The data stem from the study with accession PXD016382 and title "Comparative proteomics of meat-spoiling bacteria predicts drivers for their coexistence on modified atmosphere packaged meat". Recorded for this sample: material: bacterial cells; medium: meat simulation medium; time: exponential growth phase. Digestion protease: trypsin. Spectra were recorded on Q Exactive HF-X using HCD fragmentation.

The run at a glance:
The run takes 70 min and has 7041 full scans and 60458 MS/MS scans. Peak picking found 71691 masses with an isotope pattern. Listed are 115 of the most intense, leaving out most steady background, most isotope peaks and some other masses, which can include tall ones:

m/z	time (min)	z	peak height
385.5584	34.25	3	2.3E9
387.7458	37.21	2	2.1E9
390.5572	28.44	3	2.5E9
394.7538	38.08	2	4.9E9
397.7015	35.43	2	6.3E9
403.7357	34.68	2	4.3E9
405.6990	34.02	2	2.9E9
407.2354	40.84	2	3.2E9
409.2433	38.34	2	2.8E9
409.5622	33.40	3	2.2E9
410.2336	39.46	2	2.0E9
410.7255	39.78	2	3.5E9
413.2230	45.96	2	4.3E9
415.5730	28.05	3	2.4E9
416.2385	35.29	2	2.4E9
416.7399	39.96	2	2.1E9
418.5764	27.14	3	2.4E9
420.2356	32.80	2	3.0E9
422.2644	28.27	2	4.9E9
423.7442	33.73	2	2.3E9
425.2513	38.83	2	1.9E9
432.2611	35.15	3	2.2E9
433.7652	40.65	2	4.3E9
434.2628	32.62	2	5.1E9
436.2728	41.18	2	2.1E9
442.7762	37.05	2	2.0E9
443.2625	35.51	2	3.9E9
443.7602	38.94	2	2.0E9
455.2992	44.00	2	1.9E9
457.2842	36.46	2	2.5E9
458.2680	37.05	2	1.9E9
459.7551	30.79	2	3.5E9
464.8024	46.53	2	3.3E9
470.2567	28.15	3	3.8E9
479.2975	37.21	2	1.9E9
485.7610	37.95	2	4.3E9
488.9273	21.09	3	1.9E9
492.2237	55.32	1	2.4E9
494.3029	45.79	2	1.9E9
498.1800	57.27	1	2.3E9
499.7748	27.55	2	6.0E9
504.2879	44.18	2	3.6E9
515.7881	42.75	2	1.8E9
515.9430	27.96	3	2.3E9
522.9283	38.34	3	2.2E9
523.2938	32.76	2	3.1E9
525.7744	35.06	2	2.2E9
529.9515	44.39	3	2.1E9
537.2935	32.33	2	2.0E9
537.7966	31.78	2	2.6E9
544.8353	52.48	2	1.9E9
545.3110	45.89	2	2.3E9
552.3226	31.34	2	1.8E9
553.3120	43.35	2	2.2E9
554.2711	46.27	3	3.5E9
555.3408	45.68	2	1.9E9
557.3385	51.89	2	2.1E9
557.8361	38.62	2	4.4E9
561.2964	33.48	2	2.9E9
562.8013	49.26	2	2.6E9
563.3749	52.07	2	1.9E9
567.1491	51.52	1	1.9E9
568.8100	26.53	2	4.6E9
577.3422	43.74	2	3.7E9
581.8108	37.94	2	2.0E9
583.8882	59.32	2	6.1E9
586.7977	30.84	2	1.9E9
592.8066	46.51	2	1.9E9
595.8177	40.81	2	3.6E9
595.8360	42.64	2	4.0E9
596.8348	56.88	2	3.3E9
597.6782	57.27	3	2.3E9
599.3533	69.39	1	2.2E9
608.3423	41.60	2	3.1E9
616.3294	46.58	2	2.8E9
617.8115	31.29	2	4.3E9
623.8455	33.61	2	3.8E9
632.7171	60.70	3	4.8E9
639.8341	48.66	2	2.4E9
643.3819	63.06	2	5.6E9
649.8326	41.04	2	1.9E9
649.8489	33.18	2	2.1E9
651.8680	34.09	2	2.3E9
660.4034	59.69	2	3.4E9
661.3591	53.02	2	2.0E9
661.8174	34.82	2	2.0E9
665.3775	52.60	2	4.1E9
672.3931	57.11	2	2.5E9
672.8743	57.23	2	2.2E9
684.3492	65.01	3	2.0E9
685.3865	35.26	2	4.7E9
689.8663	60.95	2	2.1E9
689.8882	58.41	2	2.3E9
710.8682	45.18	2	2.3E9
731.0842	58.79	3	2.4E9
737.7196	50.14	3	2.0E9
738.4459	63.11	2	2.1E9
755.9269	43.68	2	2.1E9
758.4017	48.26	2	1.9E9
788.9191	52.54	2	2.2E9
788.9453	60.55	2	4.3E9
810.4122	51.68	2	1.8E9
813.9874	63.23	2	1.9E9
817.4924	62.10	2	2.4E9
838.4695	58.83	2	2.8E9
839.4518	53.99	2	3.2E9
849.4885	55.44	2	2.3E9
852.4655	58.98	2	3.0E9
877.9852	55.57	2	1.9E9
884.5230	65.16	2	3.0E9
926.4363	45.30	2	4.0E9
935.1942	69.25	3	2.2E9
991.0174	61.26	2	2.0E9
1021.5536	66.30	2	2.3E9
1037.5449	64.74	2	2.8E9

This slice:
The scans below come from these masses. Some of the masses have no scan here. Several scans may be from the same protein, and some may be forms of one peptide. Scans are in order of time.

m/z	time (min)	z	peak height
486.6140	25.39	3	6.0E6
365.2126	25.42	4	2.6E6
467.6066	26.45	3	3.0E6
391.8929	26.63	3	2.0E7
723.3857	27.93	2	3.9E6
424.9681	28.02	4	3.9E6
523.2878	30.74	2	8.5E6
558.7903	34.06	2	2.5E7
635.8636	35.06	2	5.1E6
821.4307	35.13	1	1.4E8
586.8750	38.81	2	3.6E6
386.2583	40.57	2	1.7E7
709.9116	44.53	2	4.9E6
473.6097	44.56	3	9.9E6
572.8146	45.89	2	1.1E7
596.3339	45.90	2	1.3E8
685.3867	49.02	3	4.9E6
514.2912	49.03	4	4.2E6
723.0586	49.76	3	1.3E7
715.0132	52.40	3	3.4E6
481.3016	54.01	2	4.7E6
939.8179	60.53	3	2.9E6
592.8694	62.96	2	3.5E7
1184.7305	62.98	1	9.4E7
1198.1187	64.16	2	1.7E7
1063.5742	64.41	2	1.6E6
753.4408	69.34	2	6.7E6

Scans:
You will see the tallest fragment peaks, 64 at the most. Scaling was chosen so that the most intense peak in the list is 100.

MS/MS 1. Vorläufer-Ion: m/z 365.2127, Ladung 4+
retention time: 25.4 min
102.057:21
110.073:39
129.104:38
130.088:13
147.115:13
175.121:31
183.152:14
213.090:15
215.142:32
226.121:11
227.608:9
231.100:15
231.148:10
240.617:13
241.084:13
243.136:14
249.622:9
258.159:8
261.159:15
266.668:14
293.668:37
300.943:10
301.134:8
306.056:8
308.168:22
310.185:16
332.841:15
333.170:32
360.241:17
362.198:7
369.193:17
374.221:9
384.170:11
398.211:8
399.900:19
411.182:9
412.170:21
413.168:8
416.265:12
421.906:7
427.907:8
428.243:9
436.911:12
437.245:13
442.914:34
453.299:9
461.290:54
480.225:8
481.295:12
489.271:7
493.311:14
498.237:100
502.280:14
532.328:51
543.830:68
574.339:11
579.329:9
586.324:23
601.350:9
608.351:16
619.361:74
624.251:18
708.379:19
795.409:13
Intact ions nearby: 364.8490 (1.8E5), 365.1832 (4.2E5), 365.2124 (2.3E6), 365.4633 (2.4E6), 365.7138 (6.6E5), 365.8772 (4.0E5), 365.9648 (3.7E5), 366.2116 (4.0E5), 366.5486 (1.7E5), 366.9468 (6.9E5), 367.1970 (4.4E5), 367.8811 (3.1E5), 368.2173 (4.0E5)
Leading candidate: IEETRPLSATK[Carbamidomethyl]R
Est. probability: 90%
Close rivals: nothing close
Annotation: 175.121 (y(1)), 360.241 (y(2)), 461.290 (y(3)), 231.148 (y(3)++), 532.328 (y(4)), 266.668 (y(4)++), 619.361 (y(5)), 310.185 (y(5)++), 493.311 (y(8)++), 543.830 (y(9)++), 608.351 (y(10)++), 243.136 (b(2)), 601.350 (y(5)-H2O), 708.379 (b(6)-H2O), 215.142 (a(2)), 102.057 (imm E)

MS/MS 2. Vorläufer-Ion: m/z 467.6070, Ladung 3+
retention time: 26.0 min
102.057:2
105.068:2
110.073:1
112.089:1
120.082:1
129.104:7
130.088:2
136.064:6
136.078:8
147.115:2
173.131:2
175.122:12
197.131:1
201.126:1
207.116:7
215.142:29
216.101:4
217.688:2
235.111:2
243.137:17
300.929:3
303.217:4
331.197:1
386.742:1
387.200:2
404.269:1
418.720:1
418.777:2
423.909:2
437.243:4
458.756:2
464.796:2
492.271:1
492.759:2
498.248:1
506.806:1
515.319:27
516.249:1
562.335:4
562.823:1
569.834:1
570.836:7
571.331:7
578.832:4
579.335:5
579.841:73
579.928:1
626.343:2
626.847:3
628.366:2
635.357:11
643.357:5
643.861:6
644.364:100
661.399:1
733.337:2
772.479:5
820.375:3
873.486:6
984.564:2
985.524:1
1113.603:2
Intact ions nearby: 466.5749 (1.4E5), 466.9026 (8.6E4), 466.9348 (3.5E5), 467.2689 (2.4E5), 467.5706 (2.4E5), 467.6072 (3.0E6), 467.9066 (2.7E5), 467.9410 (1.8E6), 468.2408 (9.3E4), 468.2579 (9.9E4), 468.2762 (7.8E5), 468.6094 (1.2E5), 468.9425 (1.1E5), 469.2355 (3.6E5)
Against scan 1, this peptide measures about 57.02 Da lighter. The peaks in common include scan 1's b(2) and y(1). Shifted by that mass, divided by the ion's charge: that scan's y(2) to 303.217, y(3) to 404.269, y(5) to 562.335, y(8)++ to 464.796, y(9)++ to 515.319.
Leading candidate: IEETRPLSATKR
Est. probability: 99%
Close rivals: nothing close
Annotation: 175.122 (y(1)), 303.217 (y(2)), 404.269 (y(3)), 562.335 (y(5)), 772.479 (y(7)), 386.742 (y(7)++), 464.796 (y(8)++), 515.319 (y(9)++), 579.841 (y(10)++), 644.364 (y(11)++), 243.137 (b(2)), 506.806 (y(9)-NH3++), 570.836 (y(10)-H2O++), 571.331 (y(10)-NH3++), 635.357 (y(11)-H2O++), 215.142 (a(2)), 173.131 (int. LS-CO), 201.126 (int. LS), 516.249 (int. EETR), 102.057 (imm E), 112.089 (imm R-NH3)

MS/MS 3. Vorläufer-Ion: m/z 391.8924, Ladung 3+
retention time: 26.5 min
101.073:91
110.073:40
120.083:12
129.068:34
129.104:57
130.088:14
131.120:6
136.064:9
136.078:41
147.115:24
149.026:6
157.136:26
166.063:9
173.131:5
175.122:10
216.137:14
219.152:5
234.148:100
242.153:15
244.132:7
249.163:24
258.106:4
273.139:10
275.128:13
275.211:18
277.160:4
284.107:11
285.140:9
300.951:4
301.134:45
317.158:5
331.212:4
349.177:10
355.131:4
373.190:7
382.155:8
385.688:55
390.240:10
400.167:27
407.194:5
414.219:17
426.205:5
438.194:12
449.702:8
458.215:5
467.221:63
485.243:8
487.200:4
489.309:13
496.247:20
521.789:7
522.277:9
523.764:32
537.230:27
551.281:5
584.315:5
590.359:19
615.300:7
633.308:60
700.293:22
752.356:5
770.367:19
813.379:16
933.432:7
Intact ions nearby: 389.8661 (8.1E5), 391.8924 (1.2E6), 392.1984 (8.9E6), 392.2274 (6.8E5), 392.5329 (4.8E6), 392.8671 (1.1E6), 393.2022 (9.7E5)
Leading candidate: LQENVTVDKK
Est. probability: 99%
Close rivals: nothing close
Annotation: 147.115 (y(1)), 275.211 (y(2)), 390.240 (y(3)), 489.309 (y(4)), 590.359 (y(5)), 242.153 (b(2)), 485.243 (b(4)), 584.315 (b(5)), 129.104 (y(1)-H2O), 130.088 (y(1)-NH3), 521.789 (y(9)-H2O++), 522.277 (y(9)-NH3++), 101.073 (imm Q)
Likely also present: GAIYHHFDSK (3+), giving 129.068 (b(2)), 234.148 (y(2)), 349.177 (y(3)), 496.247 (y(4)), 633.308 (y(5)), 770.367 (y(6)), 933.432 (y(7))

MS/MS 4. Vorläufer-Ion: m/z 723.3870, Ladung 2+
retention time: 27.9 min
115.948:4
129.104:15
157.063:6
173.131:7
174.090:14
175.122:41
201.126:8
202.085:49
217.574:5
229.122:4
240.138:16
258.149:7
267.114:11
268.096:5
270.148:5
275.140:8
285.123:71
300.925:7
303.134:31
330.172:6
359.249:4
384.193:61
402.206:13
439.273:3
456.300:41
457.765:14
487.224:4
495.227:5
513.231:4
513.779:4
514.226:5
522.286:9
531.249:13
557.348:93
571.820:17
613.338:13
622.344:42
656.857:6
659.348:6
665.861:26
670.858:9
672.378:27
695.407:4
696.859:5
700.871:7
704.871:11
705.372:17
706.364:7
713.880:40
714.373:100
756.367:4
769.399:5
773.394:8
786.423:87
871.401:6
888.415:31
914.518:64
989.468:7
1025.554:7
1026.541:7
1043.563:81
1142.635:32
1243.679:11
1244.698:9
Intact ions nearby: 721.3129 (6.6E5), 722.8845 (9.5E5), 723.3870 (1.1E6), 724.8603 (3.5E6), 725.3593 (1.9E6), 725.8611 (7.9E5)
Leading candidate: none found

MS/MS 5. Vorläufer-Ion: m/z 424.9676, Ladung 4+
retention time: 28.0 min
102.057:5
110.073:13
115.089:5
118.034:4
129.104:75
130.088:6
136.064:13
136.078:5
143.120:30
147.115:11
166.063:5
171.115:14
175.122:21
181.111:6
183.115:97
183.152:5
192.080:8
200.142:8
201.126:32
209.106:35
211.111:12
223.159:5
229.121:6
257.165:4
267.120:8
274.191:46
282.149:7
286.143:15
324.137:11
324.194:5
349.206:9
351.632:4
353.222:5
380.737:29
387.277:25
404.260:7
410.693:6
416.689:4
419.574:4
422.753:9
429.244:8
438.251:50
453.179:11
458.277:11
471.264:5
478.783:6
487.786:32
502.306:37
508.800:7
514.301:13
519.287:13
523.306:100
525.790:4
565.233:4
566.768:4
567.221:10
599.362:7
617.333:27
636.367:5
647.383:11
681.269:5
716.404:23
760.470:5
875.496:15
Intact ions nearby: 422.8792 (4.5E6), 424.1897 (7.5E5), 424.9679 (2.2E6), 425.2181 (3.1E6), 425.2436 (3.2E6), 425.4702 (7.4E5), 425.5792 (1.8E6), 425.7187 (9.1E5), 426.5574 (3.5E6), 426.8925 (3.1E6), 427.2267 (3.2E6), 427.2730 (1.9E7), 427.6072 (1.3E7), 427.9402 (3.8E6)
Leading candidate: AHDENNTAKVN[Deamidated]DIVR
Est. probability: 99%
Close rivals: nothing close
Annotation: 175.122 (y(1)), 274.191 (y(2)), 387.277 (y(3)), 502.306 (y(4)), 617.333 (y(5)), 716.404 (y(6)), 422.753 (y(7)++), 458.277 (y(8)++), 508.800 (y(9)++), 209.106 (b(2)), 324.137 (b(3)), 453.179 (b(4)), 567.221 (b(5)), 681.269 (b(6)), 257.165 (y(2)-NH3), 181.111 (a(2)), 102.057 (imm E), 110.073 (imm H)

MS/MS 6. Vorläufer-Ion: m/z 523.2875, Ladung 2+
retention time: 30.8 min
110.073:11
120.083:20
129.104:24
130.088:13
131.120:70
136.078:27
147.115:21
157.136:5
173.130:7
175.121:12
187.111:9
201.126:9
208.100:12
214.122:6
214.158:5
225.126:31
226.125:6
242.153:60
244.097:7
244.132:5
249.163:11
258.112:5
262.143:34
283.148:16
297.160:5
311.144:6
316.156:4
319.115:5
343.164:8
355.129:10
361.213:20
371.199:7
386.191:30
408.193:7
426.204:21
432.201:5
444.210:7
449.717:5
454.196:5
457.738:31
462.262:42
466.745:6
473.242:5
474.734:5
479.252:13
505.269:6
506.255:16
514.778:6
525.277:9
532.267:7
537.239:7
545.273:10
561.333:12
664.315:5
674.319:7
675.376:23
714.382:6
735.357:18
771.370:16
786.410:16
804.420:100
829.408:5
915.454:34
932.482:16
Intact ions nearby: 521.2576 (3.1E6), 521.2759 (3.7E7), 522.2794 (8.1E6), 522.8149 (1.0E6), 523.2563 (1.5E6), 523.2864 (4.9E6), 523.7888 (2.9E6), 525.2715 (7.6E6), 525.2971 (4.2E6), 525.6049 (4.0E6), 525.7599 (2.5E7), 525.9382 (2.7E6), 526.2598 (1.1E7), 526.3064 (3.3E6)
Compared with scan 3, this peptide measures about 128.09 Da lighter. Recurring here: scan 3's b(2) and y(1). Shifted by that mass: scan 3's y(3) to 262.143 (y(2) here), y(4) to 361.213 (y(3) here), y(5) to 462.262 (y(4) here).
Leading candidate: LQENVTVDK
Est. probability: 99%
Close rivals: nothing close
Annotation: 147.115 (y(1)), 262.143 (y(2)), 361.213 (y(3)), 462.262 (y(4)), 561.333 (y(5)), 675.376 (y(6)), 804.420 (y(7)), 932.482 (y(8)), 466.745 (y(8)++), 242.153 (b(2)), 371.199 (b(3)), 129.104 (y(1)-H2O), 130.088 (y(1)-NH3), 244.132 (y(2)-H2O), 786.410 (y(7)-H2O), 915.454 (y(8)-NH3), 457.738 (y(8)-H2O++), 225.126 (b(2)-NH3), 214.158 (a(2)), 514.778 (p-NH3++), 173.130 (int. VT-CO), 201.126 (int. VT), 214.122 (int. NV), 244.097 (int. EN), 258.112 (int. QE), 316.156 (int. TVD), 343.164 (int. ENV)

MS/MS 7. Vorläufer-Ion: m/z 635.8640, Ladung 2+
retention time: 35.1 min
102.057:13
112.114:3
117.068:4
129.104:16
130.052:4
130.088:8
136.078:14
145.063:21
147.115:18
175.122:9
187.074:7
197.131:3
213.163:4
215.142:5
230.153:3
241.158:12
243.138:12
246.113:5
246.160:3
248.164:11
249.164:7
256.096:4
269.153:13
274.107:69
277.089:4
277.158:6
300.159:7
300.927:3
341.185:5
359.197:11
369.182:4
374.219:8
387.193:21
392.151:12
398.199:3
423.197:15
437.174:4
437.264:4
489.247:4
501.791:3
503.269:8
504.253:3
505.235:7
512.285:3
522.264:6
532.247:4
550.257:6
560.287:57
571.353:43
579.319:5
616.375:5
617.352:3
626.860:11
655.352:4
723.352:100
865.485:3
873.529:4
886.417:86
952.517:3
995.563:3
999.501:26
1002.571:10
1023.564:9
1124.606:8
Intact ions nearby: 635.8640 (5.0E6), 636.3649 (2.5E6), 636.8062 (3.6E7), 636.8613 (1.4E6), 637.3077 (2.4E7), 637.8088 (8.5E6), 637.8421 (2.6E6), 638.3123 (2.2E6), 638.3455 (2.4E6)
Leading candidate: [Delta:H(2)C(2)]-IEETRPLSATK
Est. probability: 70%
Close rivals: none of these (30%)
Annotation: 147.115 (y(1)), 248.164 (y(2)), 616.375 (y(6)), 873.529 (y(8)), 437.264 (y(8)++), 1002.571 (y(9)), 501.791 (y(9)++), 269.153 (b(2)), 398.199 (b(3)), 655.352 (b(5)), 865.485 (b(7)), 952.517 (b(8)), 1023.564 (b(9)), 512.285 (b(9)++), 1124.606 (b(10)), 129.104 (y(1)-H2O), 130.088 (y(1)-NH3), 230.153 (y(2)-H2O), 112.114 (a(1)), 241.158 (a(2)), 995.563 (a(9)), 626.860 (p-H2O++), 102.057 (imm E)

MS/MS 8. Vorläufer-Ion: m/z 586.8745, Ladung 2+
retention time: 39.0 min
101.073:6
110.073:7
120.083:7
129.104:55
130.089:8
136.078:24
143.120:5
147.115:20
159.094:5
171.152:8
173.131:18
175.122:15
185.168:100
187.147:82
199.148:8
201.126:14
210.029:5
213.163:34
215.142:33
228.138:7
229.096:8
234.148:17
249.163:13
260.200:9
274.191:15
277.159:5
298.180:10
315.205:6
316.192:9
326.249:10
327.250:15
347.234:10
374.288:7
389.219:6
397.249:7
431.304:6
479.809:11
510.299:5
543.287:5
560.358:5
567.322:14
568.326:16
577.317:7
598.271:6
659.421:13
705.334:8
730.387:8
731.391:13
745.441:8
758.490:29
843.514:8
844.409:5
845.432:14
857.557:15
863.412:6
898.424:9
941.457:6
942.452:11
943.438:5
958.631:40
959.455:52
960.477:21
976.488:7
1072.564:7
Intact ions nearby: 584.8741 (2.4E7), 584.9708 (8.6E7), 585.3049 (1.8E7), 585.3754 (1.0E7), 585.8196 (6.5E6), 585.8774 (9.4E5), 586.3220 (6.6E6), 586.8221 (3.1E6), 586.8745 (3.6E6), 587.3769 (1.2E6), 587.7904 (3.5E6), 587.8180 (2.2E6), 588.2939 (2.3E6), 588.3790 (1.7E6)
Leading candidate: TITVVVEGVKK
Est. probability: 99%
Close rivals: nothing close
Annotation: 147.115 (y(1)), 431.304 (y(4)), 659.421 (y(6)), 758.490 (y(7)), 857.557 (y(8)), 479.809 (y(9)++), 215.142 (b(2)), 316.192 (b(3)), 129.104 (y(1)-H2O), 130.089 (y(1)-NH3), 298.180 (b(3)-H2O), 397.249 (b(4)-H2O), 187.147 (a(2))

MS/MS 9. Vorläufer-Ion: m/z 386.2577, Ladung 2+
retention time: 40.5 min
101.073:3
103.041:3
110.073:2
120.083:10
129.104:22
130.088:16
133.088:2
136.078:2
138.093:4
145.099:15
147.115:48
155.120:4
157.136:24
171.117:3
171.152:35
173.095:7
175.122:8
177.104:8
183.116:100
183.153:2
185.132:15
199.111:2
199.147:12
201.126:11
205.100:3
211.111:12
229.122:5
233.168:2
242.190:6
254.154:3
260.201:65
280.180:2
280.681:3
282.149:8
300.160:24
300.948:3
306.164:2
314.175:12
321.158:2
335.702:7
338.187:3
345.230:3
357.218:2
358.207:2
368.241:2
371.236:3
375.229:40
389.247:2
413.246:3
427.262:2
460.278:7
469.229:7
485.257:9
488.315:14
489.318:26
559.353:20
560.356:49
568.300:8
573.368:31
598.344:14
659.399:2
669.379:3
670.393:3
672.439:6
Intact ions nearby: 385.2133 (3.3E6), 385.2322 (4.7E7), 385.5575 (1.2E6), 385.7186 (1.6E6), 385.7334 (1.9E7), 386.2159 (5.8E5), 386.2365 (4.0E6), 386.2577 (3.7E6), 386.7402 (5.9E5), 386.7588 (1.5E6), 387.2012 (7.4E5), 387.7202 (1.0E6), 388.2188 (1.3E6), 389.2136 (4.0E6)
Leading candidate: VVLAEIK
Est. probability: 99%
Close rivals: nothing close
Annotation: 147.115 (y(1)), 260.201 (y(2)), 389.247 (y(3)), 573.368 (y(5)), 672.439 (y(6)), 199.147 (b(2)), 129.104 (y(1)-H2O), 130.088 (y(1)-NH3), 242.190 (y(2)-H2O), 371.236 (y(3)-H2O), 171.152 (a(2)), 314.175 (int. LAE), 413.246 (int. VLAE), 427.262 (int. LAEI)

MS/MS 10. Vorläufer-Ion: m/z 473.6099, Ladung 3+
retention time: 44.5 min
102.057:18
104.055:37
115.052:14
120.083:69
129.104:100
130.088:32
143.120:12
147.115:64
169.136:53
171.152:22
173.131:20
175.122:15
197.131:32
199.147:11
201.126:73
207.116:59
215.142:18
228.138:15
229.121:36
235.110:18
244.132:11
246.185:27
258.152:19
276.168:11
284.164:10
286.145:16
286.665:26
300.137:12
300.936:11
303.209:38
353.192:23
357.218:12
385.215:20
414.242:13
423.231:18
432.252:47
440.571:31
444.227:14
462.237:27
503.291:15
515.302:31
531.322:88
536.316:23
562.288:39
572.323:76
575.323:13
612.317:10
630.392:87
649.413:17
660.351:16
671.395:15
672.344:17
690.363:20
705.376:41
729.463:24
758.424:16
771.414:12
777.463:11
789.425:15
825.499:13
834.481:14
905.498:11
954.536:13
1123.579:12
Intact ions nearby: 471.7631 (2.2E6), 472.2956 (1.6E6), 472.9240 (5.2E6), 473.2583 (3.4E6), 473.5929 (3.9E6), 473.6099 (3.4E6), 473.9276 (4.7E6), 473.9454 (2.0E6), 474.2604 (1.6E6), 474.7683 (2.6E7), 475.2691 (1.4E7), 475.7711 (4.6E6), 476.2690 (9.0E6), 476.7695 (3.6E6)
Leading candidate: MDKTITVVVEGVK
Est. probability: 99%
Close rivals: nothing close
Annotation: 147.115 (y(1)), 246.185 (y(2)), 303.209 (y(3)), 432.252 (y(4)), 531.322 (y(5)), 630.392 (y(6)), 729.463 (y(7)), 690.363 (b(6)), 789.425 (b(7)), 129.104 (y(1)-H2O), 130.088 (y(1)-NH3), 414.242 (y(4)-H2O), 672.344 (b(6)-H2O), 771.414 (b(7)-H2O), 286.145 (int. VEG), 385.215 (int. VVEG), 102.057 (imm E), 104.055 (imm M)
Likely also present: VPVSMFSVGPDRK (3+), giving 197.131 (b(2)), 515.302 (y(4)), 572.323 (y(5)), 671.395 (y(6)), 758.424 (y(7)), 905.498 (y(8)), 1123.579 (y(10))

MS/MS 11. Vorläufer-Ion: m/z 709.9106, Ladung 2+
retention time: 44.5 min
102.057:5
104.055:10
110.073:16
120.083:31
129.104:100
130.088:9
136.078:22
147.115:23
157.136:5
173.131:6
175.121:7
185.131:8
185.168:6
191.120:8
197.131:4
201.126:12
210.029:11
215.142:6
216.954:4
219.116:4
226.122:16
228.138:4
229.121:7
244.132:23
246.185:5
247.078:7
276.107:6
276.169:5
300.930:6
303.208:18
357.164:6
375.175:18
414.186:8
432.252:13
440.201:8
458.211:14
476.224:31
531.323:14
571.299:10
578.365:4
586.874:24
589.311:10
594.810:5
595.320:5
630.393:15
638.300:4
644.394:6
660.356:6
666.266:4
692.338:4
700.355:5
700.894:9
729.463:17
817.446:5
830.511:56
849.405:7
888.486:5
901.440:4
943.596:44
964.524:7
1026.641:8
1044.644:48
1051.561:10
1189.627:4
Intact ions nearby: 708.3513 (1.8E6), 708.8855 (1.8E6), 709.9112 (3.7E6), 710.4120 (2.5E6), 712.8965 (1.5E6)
The same neutral mass as scan 10, at another charge and at about the same time. Shared peaks include that scan's y(1), y(2), y(3), y(4), y(5), y(6) and y(7).
Leading candidate: MDKTITVVVEGVK
Est. probability: 99%
Close rivals: nothing close
Annotation: 147.115 (y(1)), 246.185 (y(2)), 303.208 (y(3)), 432.252 (y(4)), 531.323 (y(5)), 630.393 (y(6)), 729.463 (y(7)), 830.511 (y(8)), 943.596 (y(9)), 1044.644 (y(10)), 586.874 (y(11)++), 644.394 (y(12)++), 247.078 (b(2)), 375.175 (b(3)), 476.224 (b(4)), 589.311 (b(5)), 129.104 (y(1)-H2O), 130.088 (y(1)-NH3), 1026.641 (y(10)-H2O), 578.365 (y(11)-NH3++), 357.164 (b(3)-H2O), 458.211 (b(4)-H2O), 571.299 (b(5)-H2O), 173.131 (int. TV-CO), 197.131 (int. TI-H2O), 201.126 (int. TV), 215.142 (int. TI), 229.121 (int. VE), 244.132 (int. DK), 102.057 (imm E), 104.055 (imm M)

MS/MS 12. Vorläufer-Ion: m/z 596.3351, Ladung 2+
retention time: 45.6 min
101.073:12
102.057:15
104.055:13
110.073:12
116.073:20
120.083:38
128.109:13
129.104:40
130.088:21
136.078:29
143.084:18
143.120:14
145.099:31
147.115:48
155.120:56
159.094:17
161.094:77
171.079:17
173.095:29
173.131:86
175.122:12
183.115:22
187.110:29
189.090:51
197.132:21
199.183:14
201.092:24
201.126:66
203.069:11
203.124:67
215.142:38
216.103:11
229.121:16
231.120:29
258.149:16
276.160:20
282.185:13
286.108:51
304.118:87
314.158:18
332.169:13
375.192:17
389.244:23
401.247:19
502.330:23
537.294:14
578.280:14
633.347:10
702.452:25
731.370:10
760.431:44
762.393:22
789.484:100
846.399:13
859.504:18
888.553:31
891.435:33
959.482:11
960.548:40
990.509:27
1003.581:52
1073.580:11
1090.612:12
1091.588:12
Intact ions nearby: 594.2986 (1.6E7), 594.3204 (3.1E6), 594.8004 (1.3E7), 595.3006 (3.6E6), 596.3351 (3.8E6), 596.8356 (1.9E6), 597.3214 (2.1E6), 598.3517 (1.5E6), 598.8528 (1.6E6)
Leading candidate: TSDVSSILIEK
Est. probability: 99%
Close rivals: nothing close
Annotation: 147.115 (y(1)), 276.160 (y(2)), 389.244 (y(3)), 502.330 (y(4)), 702.452 (y(6)), 789.484 (y(7)), 888.553 (y(8)), 1003.581 (y(9)), 1090.612 (y(10)), 189.090 (b(2)), 304.118 (b(3)), 129.104 (y(1)-H2O), 130.088 (y(1)-NH3), 258.149 (y(2)-H2O), 1073.580 (y(10)-NH3), 537.294 (y(10)-NH3++), 171.079 (b(2)-H2O), 286.108 (b(3)-H2O), 161.094 (a(2)), 401.247 (int. SSIL), 102.057 (imm E)
Likely also present: VMTVGDTQLVK (2+), giving 231.120 (b(2)), 332.169 (b(3)), 760.431 (y(7)), 859.504 (y(8)), 960.548 (y(9)), 1091.588 (y(10))

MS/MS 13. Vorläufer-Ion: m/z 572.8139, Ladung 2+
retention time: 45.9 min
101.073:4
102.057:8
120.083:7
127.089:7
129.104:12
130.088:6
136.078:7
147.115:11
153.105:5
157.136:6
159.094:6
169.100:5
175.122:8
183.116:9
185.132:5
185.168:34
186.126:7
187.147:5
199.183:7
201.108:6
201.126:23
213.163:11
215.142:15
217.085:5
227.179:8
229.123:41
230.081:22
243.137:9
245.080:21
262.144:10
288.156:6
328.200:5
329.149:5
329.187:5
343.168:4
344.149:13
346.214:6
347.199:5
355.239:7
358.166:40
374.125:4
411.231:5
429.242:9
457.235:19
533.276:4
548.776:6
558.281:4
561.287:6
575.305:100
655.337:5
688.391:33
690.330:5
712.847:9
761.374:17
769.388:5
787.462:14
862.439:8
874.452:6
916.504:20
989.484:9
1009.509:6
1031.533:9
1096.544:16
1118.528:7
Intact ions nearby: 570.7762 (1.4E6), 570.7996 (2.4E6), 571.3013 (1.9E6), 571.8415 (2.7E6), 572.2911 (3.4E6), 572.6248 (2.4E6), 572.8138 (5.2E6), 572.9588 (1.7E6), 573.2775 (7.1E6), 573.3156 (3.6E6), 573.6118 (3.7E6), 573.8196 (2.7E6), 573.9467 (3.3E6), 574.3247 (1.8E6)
Leading candidate: LDEVIPMATR
Est. probability: 99%
Close rivals: nothing close
Annotation: 175.122 (y(1)), 575.305 (y(5)), 288.156 (y(5)++), 688.391 (y(6)), 787.462 (y(7)), 916.504 (y(8)), 1031.533 (y(9)), 229.123 (b(2)), 358.166 (b(3)), 457.235 (b(4)), 558.281 (y(5)-NH3), 201.126 (a(2)), 429.242 (a(4)), 185.168 (int. VI-CO), 213.163 (int. VI), 217.085 (int. DE-CO), 245.080 (int. DE), 344.149 (int. DEV), 102.057 (imm E)

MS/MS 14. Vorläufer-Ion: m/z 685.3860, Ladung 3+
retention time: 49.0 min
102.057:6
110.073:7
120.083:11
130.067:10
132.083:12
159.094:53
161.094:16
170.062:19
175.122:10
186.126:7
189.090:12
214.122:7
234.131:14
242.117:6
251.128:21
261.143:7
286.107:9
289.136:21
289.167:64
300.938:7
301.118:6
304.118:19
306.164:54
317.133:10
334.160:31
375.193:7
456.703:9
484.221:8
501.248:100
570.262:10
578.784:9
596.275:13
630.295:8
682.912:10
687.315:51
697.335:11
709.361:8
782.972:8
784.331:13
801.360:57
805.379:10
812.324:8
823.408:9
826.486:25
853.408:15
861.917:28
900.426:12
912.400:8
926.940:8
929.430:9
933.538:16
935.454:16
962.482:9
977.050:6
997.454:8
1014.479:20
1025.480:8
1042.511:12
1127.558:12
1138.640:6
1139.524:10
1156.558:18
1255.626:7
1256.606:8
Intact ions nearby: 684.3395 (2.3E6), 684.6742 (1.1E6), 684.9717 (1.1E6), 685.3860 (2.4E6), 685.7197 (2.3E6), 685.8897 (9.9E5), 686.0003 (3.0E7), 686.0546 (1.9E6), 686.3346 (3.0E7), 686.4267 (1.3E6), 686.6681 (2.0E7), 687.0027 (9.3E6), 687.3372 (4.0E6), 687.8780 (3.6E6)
Against scan 12, the neutral mass is about 862.48 Da heavier. Shared peaks include scan 12's b(2) and b(3). Shifted by that mass: that scan's y(2) to 1138.640 (y(9) here).
Leading candidate: TSDVSSILIEKDHLIVER
Est. probability: 90%
Close rivals: nothing close
Annotation: 175.122 (y(1)), 1138.640 (y(9)), 682.912 (y(11)++), 782.972 (y(13)++), 826.486 (y(14)++), 933.538 (y(16)++), 977.050 (y(17)++), 189.090 (b(2)), 304.118 (b(3)), 286.107 (b(3)-H2O), 161.094 (a(2)), 102.057 (imm E), 110.073 (imm H)

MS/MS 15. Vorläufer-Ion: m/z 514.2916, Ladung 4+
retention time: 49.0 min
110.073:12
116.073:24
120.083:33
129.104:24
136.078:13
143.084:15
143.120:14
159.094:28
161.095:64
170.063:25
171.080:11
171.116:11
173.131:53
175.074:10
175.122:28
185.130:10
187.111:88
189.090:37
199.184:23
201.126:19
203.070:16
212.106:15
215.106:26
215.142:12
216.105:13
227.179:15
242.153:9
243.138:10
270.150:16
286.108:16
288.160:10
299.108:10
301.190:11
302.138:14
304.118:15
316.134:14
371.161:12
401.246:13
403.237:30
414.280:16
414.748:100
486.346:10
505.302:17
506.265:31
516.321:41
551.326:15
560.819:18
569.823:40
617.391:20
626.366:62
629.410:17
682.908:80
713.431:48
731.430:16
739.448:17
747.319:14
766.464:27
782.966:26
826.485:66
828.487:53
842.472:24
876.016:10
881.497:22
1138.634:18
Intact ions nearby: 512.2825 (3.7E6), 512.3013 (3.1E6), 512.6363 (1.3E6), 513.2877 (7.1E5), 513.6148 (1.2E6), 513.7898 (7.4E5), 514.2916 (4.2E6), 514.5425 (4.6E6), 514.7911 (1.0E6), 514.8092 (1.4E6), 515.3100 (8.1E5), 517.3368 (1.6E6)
Same neutral mass as scan 14, at another charge and at about the same time. The peaks in common include that scan's b(2), b(3), y(1), y(9), y(11)++, y(13)++ and y(14)++.
Leading candidate: TSDVSSILIEKDHLIVER
Est. probability: 99%
Close rivals: nothing close
Annotation: 175.122 (y(1)), 403.237 (y(3)), 516.321 (y(4)), 629.410 (y(5)), 766.464 (y(6)), 881.497 (y(7)), 505.302 (y(8)++), 1138.634 (y(9)), 569.823 (y(9)++), 626.366 (y(10)++), 682.908 (y(11)++), 739.448 (y(12)++), 782.966 (y(13)++), 826.485 (y(14)++), 551.326 (y(14)+++), 876.016 (y(15)++), 189.090 (b(2)), 304.118 (b(3)), 560.819 (y(9)-H2O++), 171.080 (b(2)-H2O), 286.108 (b(3)-H2O), 161.095 (a(2)), 173.131 (int. SI-CO), 175.074 (int. SS), 187.111 (int. VS), 199.184 (int. IL-CO), 201.126 (int. SI), 203.070 (int. SD), 215.106 (int. DV), 215.142 (int. IE-CO), 227.179 (int. IL), 243.138 (int. IE), 270.150 (int. SSI-H2O), 288.160 (int. SSI), 302.138 (int. SDV), 401.246 (int. SSIL), 110.073 (imm H)

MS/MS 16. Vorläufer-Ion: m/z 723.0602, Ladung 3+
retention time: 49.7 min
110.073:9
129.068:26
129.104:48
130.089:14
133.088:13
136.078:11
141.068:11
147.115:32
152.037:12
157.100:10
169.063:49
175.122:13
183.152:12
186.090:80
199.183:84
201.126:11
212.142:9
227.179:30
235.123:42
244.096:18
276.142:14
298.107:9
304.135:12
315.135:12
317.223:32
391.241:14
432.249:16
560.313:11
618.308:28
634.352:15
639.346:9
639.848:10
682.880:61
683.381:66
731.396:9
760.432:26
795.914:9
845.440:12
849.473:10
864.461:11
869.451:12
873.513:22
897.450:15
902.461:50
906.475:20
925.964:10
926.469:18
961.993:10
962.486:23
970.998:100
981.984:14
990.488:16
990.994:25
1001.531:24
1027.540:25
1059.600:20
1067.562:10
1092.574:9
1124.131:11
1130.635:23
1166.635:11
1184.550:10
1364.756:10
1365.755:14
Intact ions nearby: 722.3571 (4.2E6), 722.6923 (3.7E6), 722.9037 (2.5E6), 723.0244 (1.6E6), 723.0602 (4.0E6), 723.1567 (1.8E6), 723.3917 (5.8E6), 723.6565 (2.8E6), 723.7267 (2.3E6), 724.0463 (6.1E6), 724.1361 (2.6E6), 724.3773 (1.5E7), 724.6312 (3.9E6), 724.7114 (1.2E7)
Leading candidate: IIENNRPETVVGNLWQER
Est. probability: 99%
Close rivals: nothing close
Annotation: 175.122 (y(1)), 618.308 (y(4)), 731.396 (y(5)), 845.440 (y(6)), 902.461 (y(7)), 1001.531 (y(8)), 906.475 (y(15)++), 970.998 (y(16)++), 1027.540 (y(17)++), 227.179 (b(2)), 1067.562 (b(9)), 1166.635 (b(10)), 961.993 (y(16)-H2O++), 962.486 (y(16)-NH3++), 199.183 (a(2))
Likely also present: GVM[Oxidation]KPIPTLYRPLQSVDIDTKEPFK (4+), giving 147.115 (y(1)), 157.100 (b(2)), 304.135 (b(3)), 391.241 (y(3)), 864.461 (y(7)), 1092.574 (y(9))

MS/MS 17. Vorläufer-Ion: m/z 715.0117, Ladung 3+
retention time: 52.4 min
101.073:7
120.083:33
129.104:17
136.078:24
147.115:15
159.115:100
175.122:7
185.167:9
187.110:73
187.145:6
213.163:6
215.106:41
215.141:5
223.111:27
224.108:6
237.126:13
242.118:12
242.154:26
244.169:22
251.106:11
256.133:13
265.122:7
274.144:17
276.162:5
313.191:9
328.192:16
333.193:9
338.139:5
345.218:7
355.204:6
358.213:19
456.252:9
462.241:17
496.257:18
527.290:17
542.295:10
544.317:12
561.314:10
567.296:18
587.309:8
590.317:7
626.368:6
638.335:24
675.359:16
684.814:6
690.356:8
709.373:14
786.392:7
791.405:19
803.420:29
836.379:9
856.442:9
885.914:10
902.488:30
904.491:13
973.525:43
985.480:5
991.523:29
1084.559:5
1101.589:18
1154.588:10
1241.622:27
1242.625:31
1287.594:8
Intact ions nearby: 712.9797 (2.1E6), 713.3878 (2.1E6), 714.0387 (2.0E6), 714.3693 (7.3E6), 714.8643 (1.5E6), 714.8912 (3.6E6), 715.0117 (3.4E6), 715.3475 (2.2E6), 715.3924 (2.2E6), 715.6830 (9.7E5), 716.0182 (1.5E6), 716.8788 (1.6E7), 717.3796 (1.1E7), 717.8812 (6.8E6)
Leading candidate: GTTLVMATHDMEFAAAYGTR
Est. probability: 65%
Close rivals: GTTIVMATHDMEFAAAYGTR (35%)
These differ only by I and L, which have the same mass.
Annotation, taking the likeliest candidate: 175.122 (y(1)), 333.193 (y(3)), 496.257 (y(4)), 567.296 (y(5)), 638.335 (y(6)), 709.373 (y(7)), 856.442 (y(8)), 985.480 (y(9)), 684.814 (y(12)++), 836.379 (y(15)++), 885.914 (y(16)++), 1287.594 (b(12)), 242.118 (b(3)-H2O), 355.204 (b(4)-H2O), 120.083 (imm F), 136.078 (imm Y)
Likely also present: DVLQAVQMSVNPK (2+), giving 147.115 (y(1)), 215.106 (b(2)), 244.169 (y(2)), 328.192 (b(3)), 358.213 (y(3)), 456.252 (b(4)), 527.290 (b(5)), 544.317 (y(5)), 675.359 (y(6)), 803.420 (y(7)), 902.488 (y(8)), 973.525 (y(9)), 1101.589 (y(10))

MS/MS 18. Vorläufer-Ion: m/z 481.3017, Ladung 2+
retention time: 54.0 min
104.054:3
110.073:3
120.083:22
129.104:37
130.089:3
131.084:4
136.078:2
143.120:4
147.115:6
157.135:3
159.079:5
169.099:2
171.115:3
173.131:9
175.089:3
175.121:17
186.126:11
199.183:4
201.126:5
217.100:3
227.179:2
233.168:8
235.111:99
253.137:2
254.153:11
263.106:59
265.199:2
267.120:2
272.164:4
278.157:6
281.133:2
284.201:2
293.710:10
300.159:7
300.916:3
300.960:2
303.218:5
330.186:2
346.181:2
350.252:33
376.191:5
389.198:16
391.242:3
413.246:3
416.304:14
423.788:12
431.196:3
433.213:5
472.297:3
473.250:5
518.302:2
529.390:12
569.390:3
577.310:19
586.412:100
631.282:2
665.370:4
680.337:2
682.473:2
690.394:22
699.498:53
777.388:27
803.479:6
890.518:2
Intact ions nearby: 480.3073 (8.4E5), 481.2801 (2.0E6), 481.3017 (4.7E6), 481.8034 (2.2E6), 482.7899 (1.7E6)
Leading candidate: DFLGLLKR
Est. probability: 99%
Close rivals: nothing close
Annotation: 175.121 (y(1)), 303.218 (y(2)), 416.304 (y(3)), 529.390 (y(4)), 265.199 (y(4)++), 586.412 (y(5)), 293.710 (y(5)++), 699.498 (y(6)), 350.252 (y(6)++), 423.788 (y(7)++), 263.106 (b(2)), 376.191 (b(3)), 433.213 (b(4)), 569.390 (y(5)-NH3), 682.473 (y(6)-NH3), 235.111 (a(2)), 472.297 (p-H2O++), 143.120 (int. LG-CO), 171.115 (int. LG), 199.183 (int. LL-CO), 227.179 (int. LL), 284.201 (int. LGL), 120.083 (imm F)

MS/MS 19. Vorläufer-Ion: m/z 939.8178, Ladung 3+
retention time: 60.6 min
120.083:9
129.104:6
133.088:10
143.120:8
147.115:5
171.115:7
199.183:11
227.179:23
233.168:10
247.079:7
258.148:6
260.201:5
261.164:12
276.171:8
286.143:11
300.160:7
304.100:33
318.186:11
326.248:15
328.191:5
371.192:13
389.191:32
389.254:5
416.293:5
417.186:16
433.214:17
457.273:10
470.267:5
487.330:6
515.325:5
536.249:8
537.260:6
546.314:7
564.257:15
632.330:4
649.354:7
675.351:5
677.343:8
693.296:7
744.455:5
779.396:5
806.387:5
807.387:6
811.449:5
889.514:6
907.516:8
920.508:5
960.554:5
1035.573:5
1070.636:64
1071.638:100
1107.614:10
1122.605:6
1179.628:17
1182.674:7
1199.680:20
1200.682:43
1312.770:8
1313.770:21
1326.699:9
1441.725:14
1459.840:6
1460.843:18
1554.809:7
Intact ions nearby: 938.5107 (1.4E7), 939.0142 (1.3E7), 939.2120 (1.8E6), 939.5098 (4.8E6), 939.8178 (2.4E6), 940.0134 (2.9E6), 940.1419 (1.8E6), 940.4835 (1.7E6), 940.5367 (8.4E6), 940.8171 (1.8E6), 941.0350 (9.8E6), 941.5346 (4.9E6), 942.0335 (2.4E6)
Leading candidate: GVTEMSFSTMVLTGINAASPHGNPGLTK
Est. probability: 60%
Close rivals: none of these (40%)
Annotation: 147.115 (y(1)), 515.325 (y(5)), 920.508 (y(9)), 632.330 (y(13)++), 258.148 (b(3)), 129.104 (a(2)), 120.083 (imm F)
Likely also present: IIVLDFGSQYNQLITR (2+), giving 227.179 (b(2)), 276.171 (y(2)), 326.248 (b(3)), 389.254 (y(3)), 907.516 (y(7)), 1035.573 (y(8)), 1122.605 (y(9)), 1179.628 (y(10)), 1326.699 (y(11)), 1441.725 (y(12)), 1554.809 (y(13))

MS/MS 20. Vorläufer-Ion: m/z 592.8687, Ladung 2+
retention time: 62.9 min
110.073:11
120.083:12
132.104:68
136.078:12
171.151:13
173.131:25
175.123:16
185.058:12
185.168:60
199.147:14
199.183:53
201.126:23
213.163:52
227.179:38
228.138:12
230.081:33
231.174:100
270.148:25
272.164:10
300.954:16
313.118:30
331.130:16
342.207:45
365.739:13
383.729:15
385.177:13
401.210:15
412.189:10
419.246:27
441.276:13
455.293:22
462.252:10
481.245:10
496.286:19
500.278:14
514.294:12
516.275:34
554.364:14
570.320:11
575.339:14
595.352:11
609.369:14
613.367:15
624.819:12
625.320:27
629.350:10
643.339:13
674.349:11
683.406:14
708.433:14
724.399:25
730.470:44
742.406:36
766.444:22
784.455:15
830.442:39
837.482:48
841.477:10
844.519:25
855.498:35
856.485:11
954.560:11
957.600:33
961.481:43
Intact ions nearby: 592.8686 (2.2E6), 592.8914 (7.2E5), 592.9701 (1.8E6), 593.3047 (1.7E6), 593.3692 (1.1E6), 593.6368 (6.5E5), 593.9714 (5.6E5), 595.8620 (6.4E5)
Leading candidate: IVEIVETAVVI
Est. probability: 99%
Close rivals: nothing close
Annotation: 132.104 (y(1)), 231.174 (y(2)), 213.163 (b(2)), 342.207 (b(3)), 455.293 (b(4)), 554.364 (b(5)), 683.406 (b(6)), 784.455 (b(7)), 855.498 (b(8)), 954.560 (b(9)), 613.367 (y(6)-H2O), 766.444 (b(7)-H2O), 837.482 (b(8)-H2O), 185.168 (a(2)), 272.164 (int. TAV), 401.210 (int. VETA), 441.276 (int. VEIV)

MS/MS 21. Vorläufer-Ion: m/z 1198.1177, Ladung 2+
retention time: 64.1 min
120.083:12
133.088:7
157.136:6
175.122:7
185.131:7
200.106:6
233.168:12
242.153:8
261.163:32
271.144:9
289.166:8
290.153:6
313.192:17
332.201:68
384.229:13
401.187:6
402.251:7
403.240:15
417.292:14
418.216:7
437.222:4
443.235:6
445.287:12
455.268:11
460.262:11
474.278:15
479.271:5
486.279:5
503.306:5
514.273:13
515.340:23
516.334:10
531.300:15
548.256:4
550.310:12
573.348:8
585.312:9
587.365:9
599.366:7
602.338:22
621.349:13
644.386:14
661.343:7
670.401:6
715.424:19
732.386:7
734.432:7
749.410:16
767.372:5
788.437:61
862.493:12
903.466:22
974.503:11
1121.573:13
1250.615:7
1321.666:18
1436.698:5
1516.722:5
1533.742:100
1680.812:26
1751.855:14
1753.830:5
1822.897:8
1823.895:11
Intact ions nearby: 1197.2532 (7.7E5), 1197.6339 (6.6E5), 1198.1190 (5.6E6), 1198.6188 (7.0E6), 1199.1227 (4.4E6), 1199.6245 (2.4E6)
Leading candidate: FLAIQAAFPDAEFAN[Deamidated]GTDLLNR
Est. probability: 99%
Close rivals: nothing close
Annotation: 175.122 (y(1)), 289.166 (y(2)), 402.251 (y(3)), 515.340 (y(4)), 788.437 (y(7)), 903.466 (y(8)), 974.503 (y(9)), 1121.573 (y(10)), 1250.615 (y(11)), 1321.666 (y(12)), 1533.742 (y(14)), 767.372 (y(14)++), 1680.812 (y(15)), 1751.855 (y(16)), 1822.897 (y(17)), 261.163 (b(2)), 332.201 (b(3)), 445.287 (b(4)), 573.348 (b(5)), 644.386 (b(6)), 715.424 (b(7)), 862.493 (b(8)), 1516.722 (y(14)-NH3), 233.168 (a(2)), 417.292 (a(4)), 157.136 (int. LA-CO), 185.131 (int. LA), 200.106 (int. QA), 242.153 (int. IQ), 271.144 (int. QAA), 290.153 (int. AAF), 313.192 (int. AIQ), 384.229 (int. AIQA), 418.216 (int. QAAF), 120.083 (imm F), 1823.895 (y(17) isotope)

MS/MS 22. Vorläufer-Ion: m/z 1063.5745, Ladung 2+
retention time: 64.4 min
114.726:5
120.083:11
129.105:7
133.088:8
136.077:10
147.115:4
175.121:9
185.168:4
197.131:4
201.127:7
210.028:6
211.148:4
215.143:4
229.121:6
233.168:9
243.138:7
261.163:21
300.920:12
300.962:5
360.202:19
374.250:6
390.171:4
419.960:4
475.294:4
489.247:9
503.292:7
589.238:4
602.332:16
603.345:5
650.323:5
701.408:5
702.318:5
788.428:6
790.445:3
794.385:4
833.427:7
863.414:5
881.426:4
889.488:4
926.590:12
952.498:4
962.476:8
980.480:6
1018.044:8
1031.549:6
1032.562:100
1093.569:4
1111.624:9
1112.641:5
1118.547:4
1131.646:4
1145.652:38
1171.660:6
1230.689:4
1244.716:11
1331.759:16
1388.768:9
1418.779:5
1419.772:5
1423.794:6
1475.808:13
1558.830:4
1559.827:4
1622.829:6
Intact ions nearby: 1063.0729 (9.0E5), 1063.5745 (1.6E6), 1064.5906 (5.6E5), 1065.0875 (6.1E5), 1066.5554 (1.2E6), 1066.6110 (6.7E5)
Leading candidate: LFLEM[Oxidation]GSSVLPFSVLEGQR via the M+1 peak
Est. probability: 99%
Close rivals: nothing close
Annotation: 175.121 (y(1)), 360.202 (y(3)), 489.247 (y(4)), 602.332 (y(5)), 701.408 (y(6)), 788.428 (y(7)), 1032.562 (y(9)), 1145.652 (y(10)), 1244.716 (y(11)), 1331.759 (y(12)), 1418.779 (y(13)), 1475.808 (y(14)), 1622.829 (y(15)), 261.163 (b(2)), 374.250 (b(3)), 503.292 (b(4)), 650.323 (b(5)), 794.385 (b(7)), 881.426 (b(8)), 980.480 (b(9)), 1093.569 (b(10)), 1558.830 (y(15)-CH4SO), 863.414 (b(8)-H2O), 962.476 (b(9)-H2O), 233.168 (a(2)), 475.294 (a(4)), 952.498 (a(9)), 211.148 (int. LP), 215.143 (int. LE-CO), 243.138 (int. LE), 390.171 (int. LEM[Oxidation]), 120.083 (imm F), 1419.772 (y(13) isotope), 1559.827 (y(15)-CH4SO isotope)

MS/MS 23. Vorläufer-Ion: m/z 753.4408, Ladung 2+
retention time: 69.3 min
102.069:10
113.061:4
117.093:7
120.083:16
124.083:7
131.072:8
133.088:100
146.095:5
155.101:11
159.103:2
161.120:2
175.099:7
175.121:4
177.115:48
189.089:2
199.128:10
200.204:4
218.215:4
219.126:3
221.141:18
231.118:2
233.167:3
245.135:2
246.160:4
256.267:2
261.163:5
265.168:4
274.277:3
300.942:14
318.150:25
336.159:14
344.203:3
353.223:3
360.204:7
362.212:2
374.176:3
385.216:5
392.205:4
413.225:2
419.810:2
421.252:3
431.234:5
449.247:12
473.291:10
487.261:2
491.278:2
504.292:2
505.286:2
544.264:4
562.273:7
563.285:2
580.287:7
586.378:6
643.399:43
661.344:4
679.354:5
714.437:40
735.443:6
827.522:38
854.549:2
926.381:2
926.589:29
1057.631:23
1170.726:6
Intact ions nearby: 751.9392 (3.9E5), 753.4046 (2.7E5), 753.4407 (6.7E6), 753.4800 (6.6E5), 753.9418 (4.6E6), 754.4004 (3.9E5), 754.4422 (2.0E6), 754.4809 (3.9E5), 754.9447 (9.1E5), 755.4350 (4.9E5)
Leading candidate: STFLMVLAGLLNAR
Est. probability: 99%
Close rivals: nothing close
Annotation: 175.121 (y(1)), 246.160 (y(2)), 360.204 (y(3)), 473.291 (y(4)), 586.378 (y(5)), 643.399 (y(6)), 714.437 (y(7)), 827.522 (y(8)), 926.589 (y(9)), 1057.631 (y(10)), 1170.726 (y(11)), 189.089 (b(2)), 336.159 (b(3)), 449.247 (b(4)), 580.287 (b(5)), 679.354 (b(6)), 318.150 (b(3)-H2O), 431.234 (b(4)-H2O), 562.273 (b(5)-H2O), 661.344 (b(6)-H2O), 421.252 (a(4)), 231.118 (int. MV), 233.167 (int. FL-CO), 245.135 (int. LM), 261.163 (int. FL), 344.203 (int. LMV), 362.212 (int. TFL), 392.205 (int. FLM), 491.278 (int. FLMV), 120.083 (imm F)

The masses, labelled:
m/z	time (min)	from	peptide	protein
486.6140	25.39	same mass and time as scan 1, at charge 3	IEETRPLSATK[Carbamidomethyl]R	rpsQ
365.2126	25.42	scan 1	IEETRPLSATK[Carbamidomethyl]R	rpsQ
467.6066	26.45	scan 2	IEETRPLSATKR	rpsQ
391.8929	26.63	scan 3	LQENVTVDKK	Cobalt ABC transporter ATP-binding protein (A0A1D2LWQ2)
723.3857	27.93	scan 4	not assigned	-
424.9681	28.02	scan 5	AHDENNTAKVN[Deamidated]DIVR	rpsQ
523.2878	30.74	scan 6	LQENVTVDK	Cobalt ABC transporter ATP-binding protein (A0A1D2LWQ2)
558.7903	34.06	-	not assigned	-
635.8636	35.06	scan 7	[Delta:H(2)C(2)]-IEETRPLSATK (uncertain)	rpsQ, if the peptide is right
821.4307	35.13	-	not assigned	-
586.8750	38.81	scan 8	TITVVVEGVKK	rpsQ
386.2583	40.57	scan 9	VVLAEIK	Cobalt ABC transporter ATP-binding protein (A0A1D2LWQ2)
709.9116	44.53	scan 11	MDKTITVVVEGVK	rpsQ
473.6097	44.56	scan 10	MDKTITVVVEGVK	rpsQ
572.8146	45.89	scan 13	LDEVIPMATR	Cobalt ABC transporter ATP-binding protein (A0A1D2LWQ2)
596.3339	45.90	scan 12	TSDVSSILIEK	ykvY
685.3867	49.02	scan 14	TSDVSSILIEKDHLIVER	ykvY
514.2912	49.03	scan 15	TSDVSSILIEKDHLIVER	ykvY
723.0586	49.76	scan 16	IIENNRPETVVGNLWQER	Cobalt ABC transporter ATP-binding protein (A0A1D2LWQ2)
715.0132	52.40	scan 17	GTTLVMATHDMEFAAAYGTR (I or L uncertain)	Cobalt ABC transporter ATP-binding protein (A0A1D2LWQ2)
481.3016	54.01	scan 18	DFLGLLKR	Cobalt ABC transporter ATP-binding protein (A0A1D2LWQ2)
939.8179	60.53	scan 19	GVTEMSFSTMVLTGINAASPHGNPGLTK (uncertain)	ykvY, if the peptide is right
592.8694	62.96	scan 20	IVEIVETAVVI	rpsQ
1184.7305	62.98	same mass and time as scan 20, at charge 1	IVEIVETAVVI	rpsQ
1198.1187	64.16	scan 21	FLAIQAAFPDAEFAN[Deamidated]GTDLLNR	ykvY
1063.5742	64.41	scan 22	LFLEM[Oxidation]GSSVLPFSVLEGQR via the M+1 peak	Cobalt ABC transporter ATP-binding protein (A0A1D2LWQ2)
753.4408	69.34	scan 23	STFLMVLAGLLNAR	Cobalt ABC transporter ATP-binding protein (A0A1D2LWQ2)

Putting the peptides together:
- Scans 1, 2, 5, 8, 10, 11 and 20: 5 peptides of Small ribosomal subunit protein uS17 (rpsQ, A0A1D2KD04). These scans cover residues 19-32, 48-74 and 77-87 of its 87 residues. Scan 7 may belong here too.
- Scans 3, 6, 9, 13, 16, 17, 18, 22 and 23: 9 peptides of Cobalt ABC transporter ATP-binding protein (CNY62_07715, A0A1D2LWQ2). These scans cover residues 2-8, 180-187, 203-212, 221-238, 250-268, 273-282, 334-347 and 475-494 of its 551 residues.
- Scans 12, 14, 15 and 21: 3 peptides of Aminopeptidase P family protein (ykvY, A0A1D2LE84). These scans cover residues 95-134 of its 365 residues. Scan 19 may belong here too.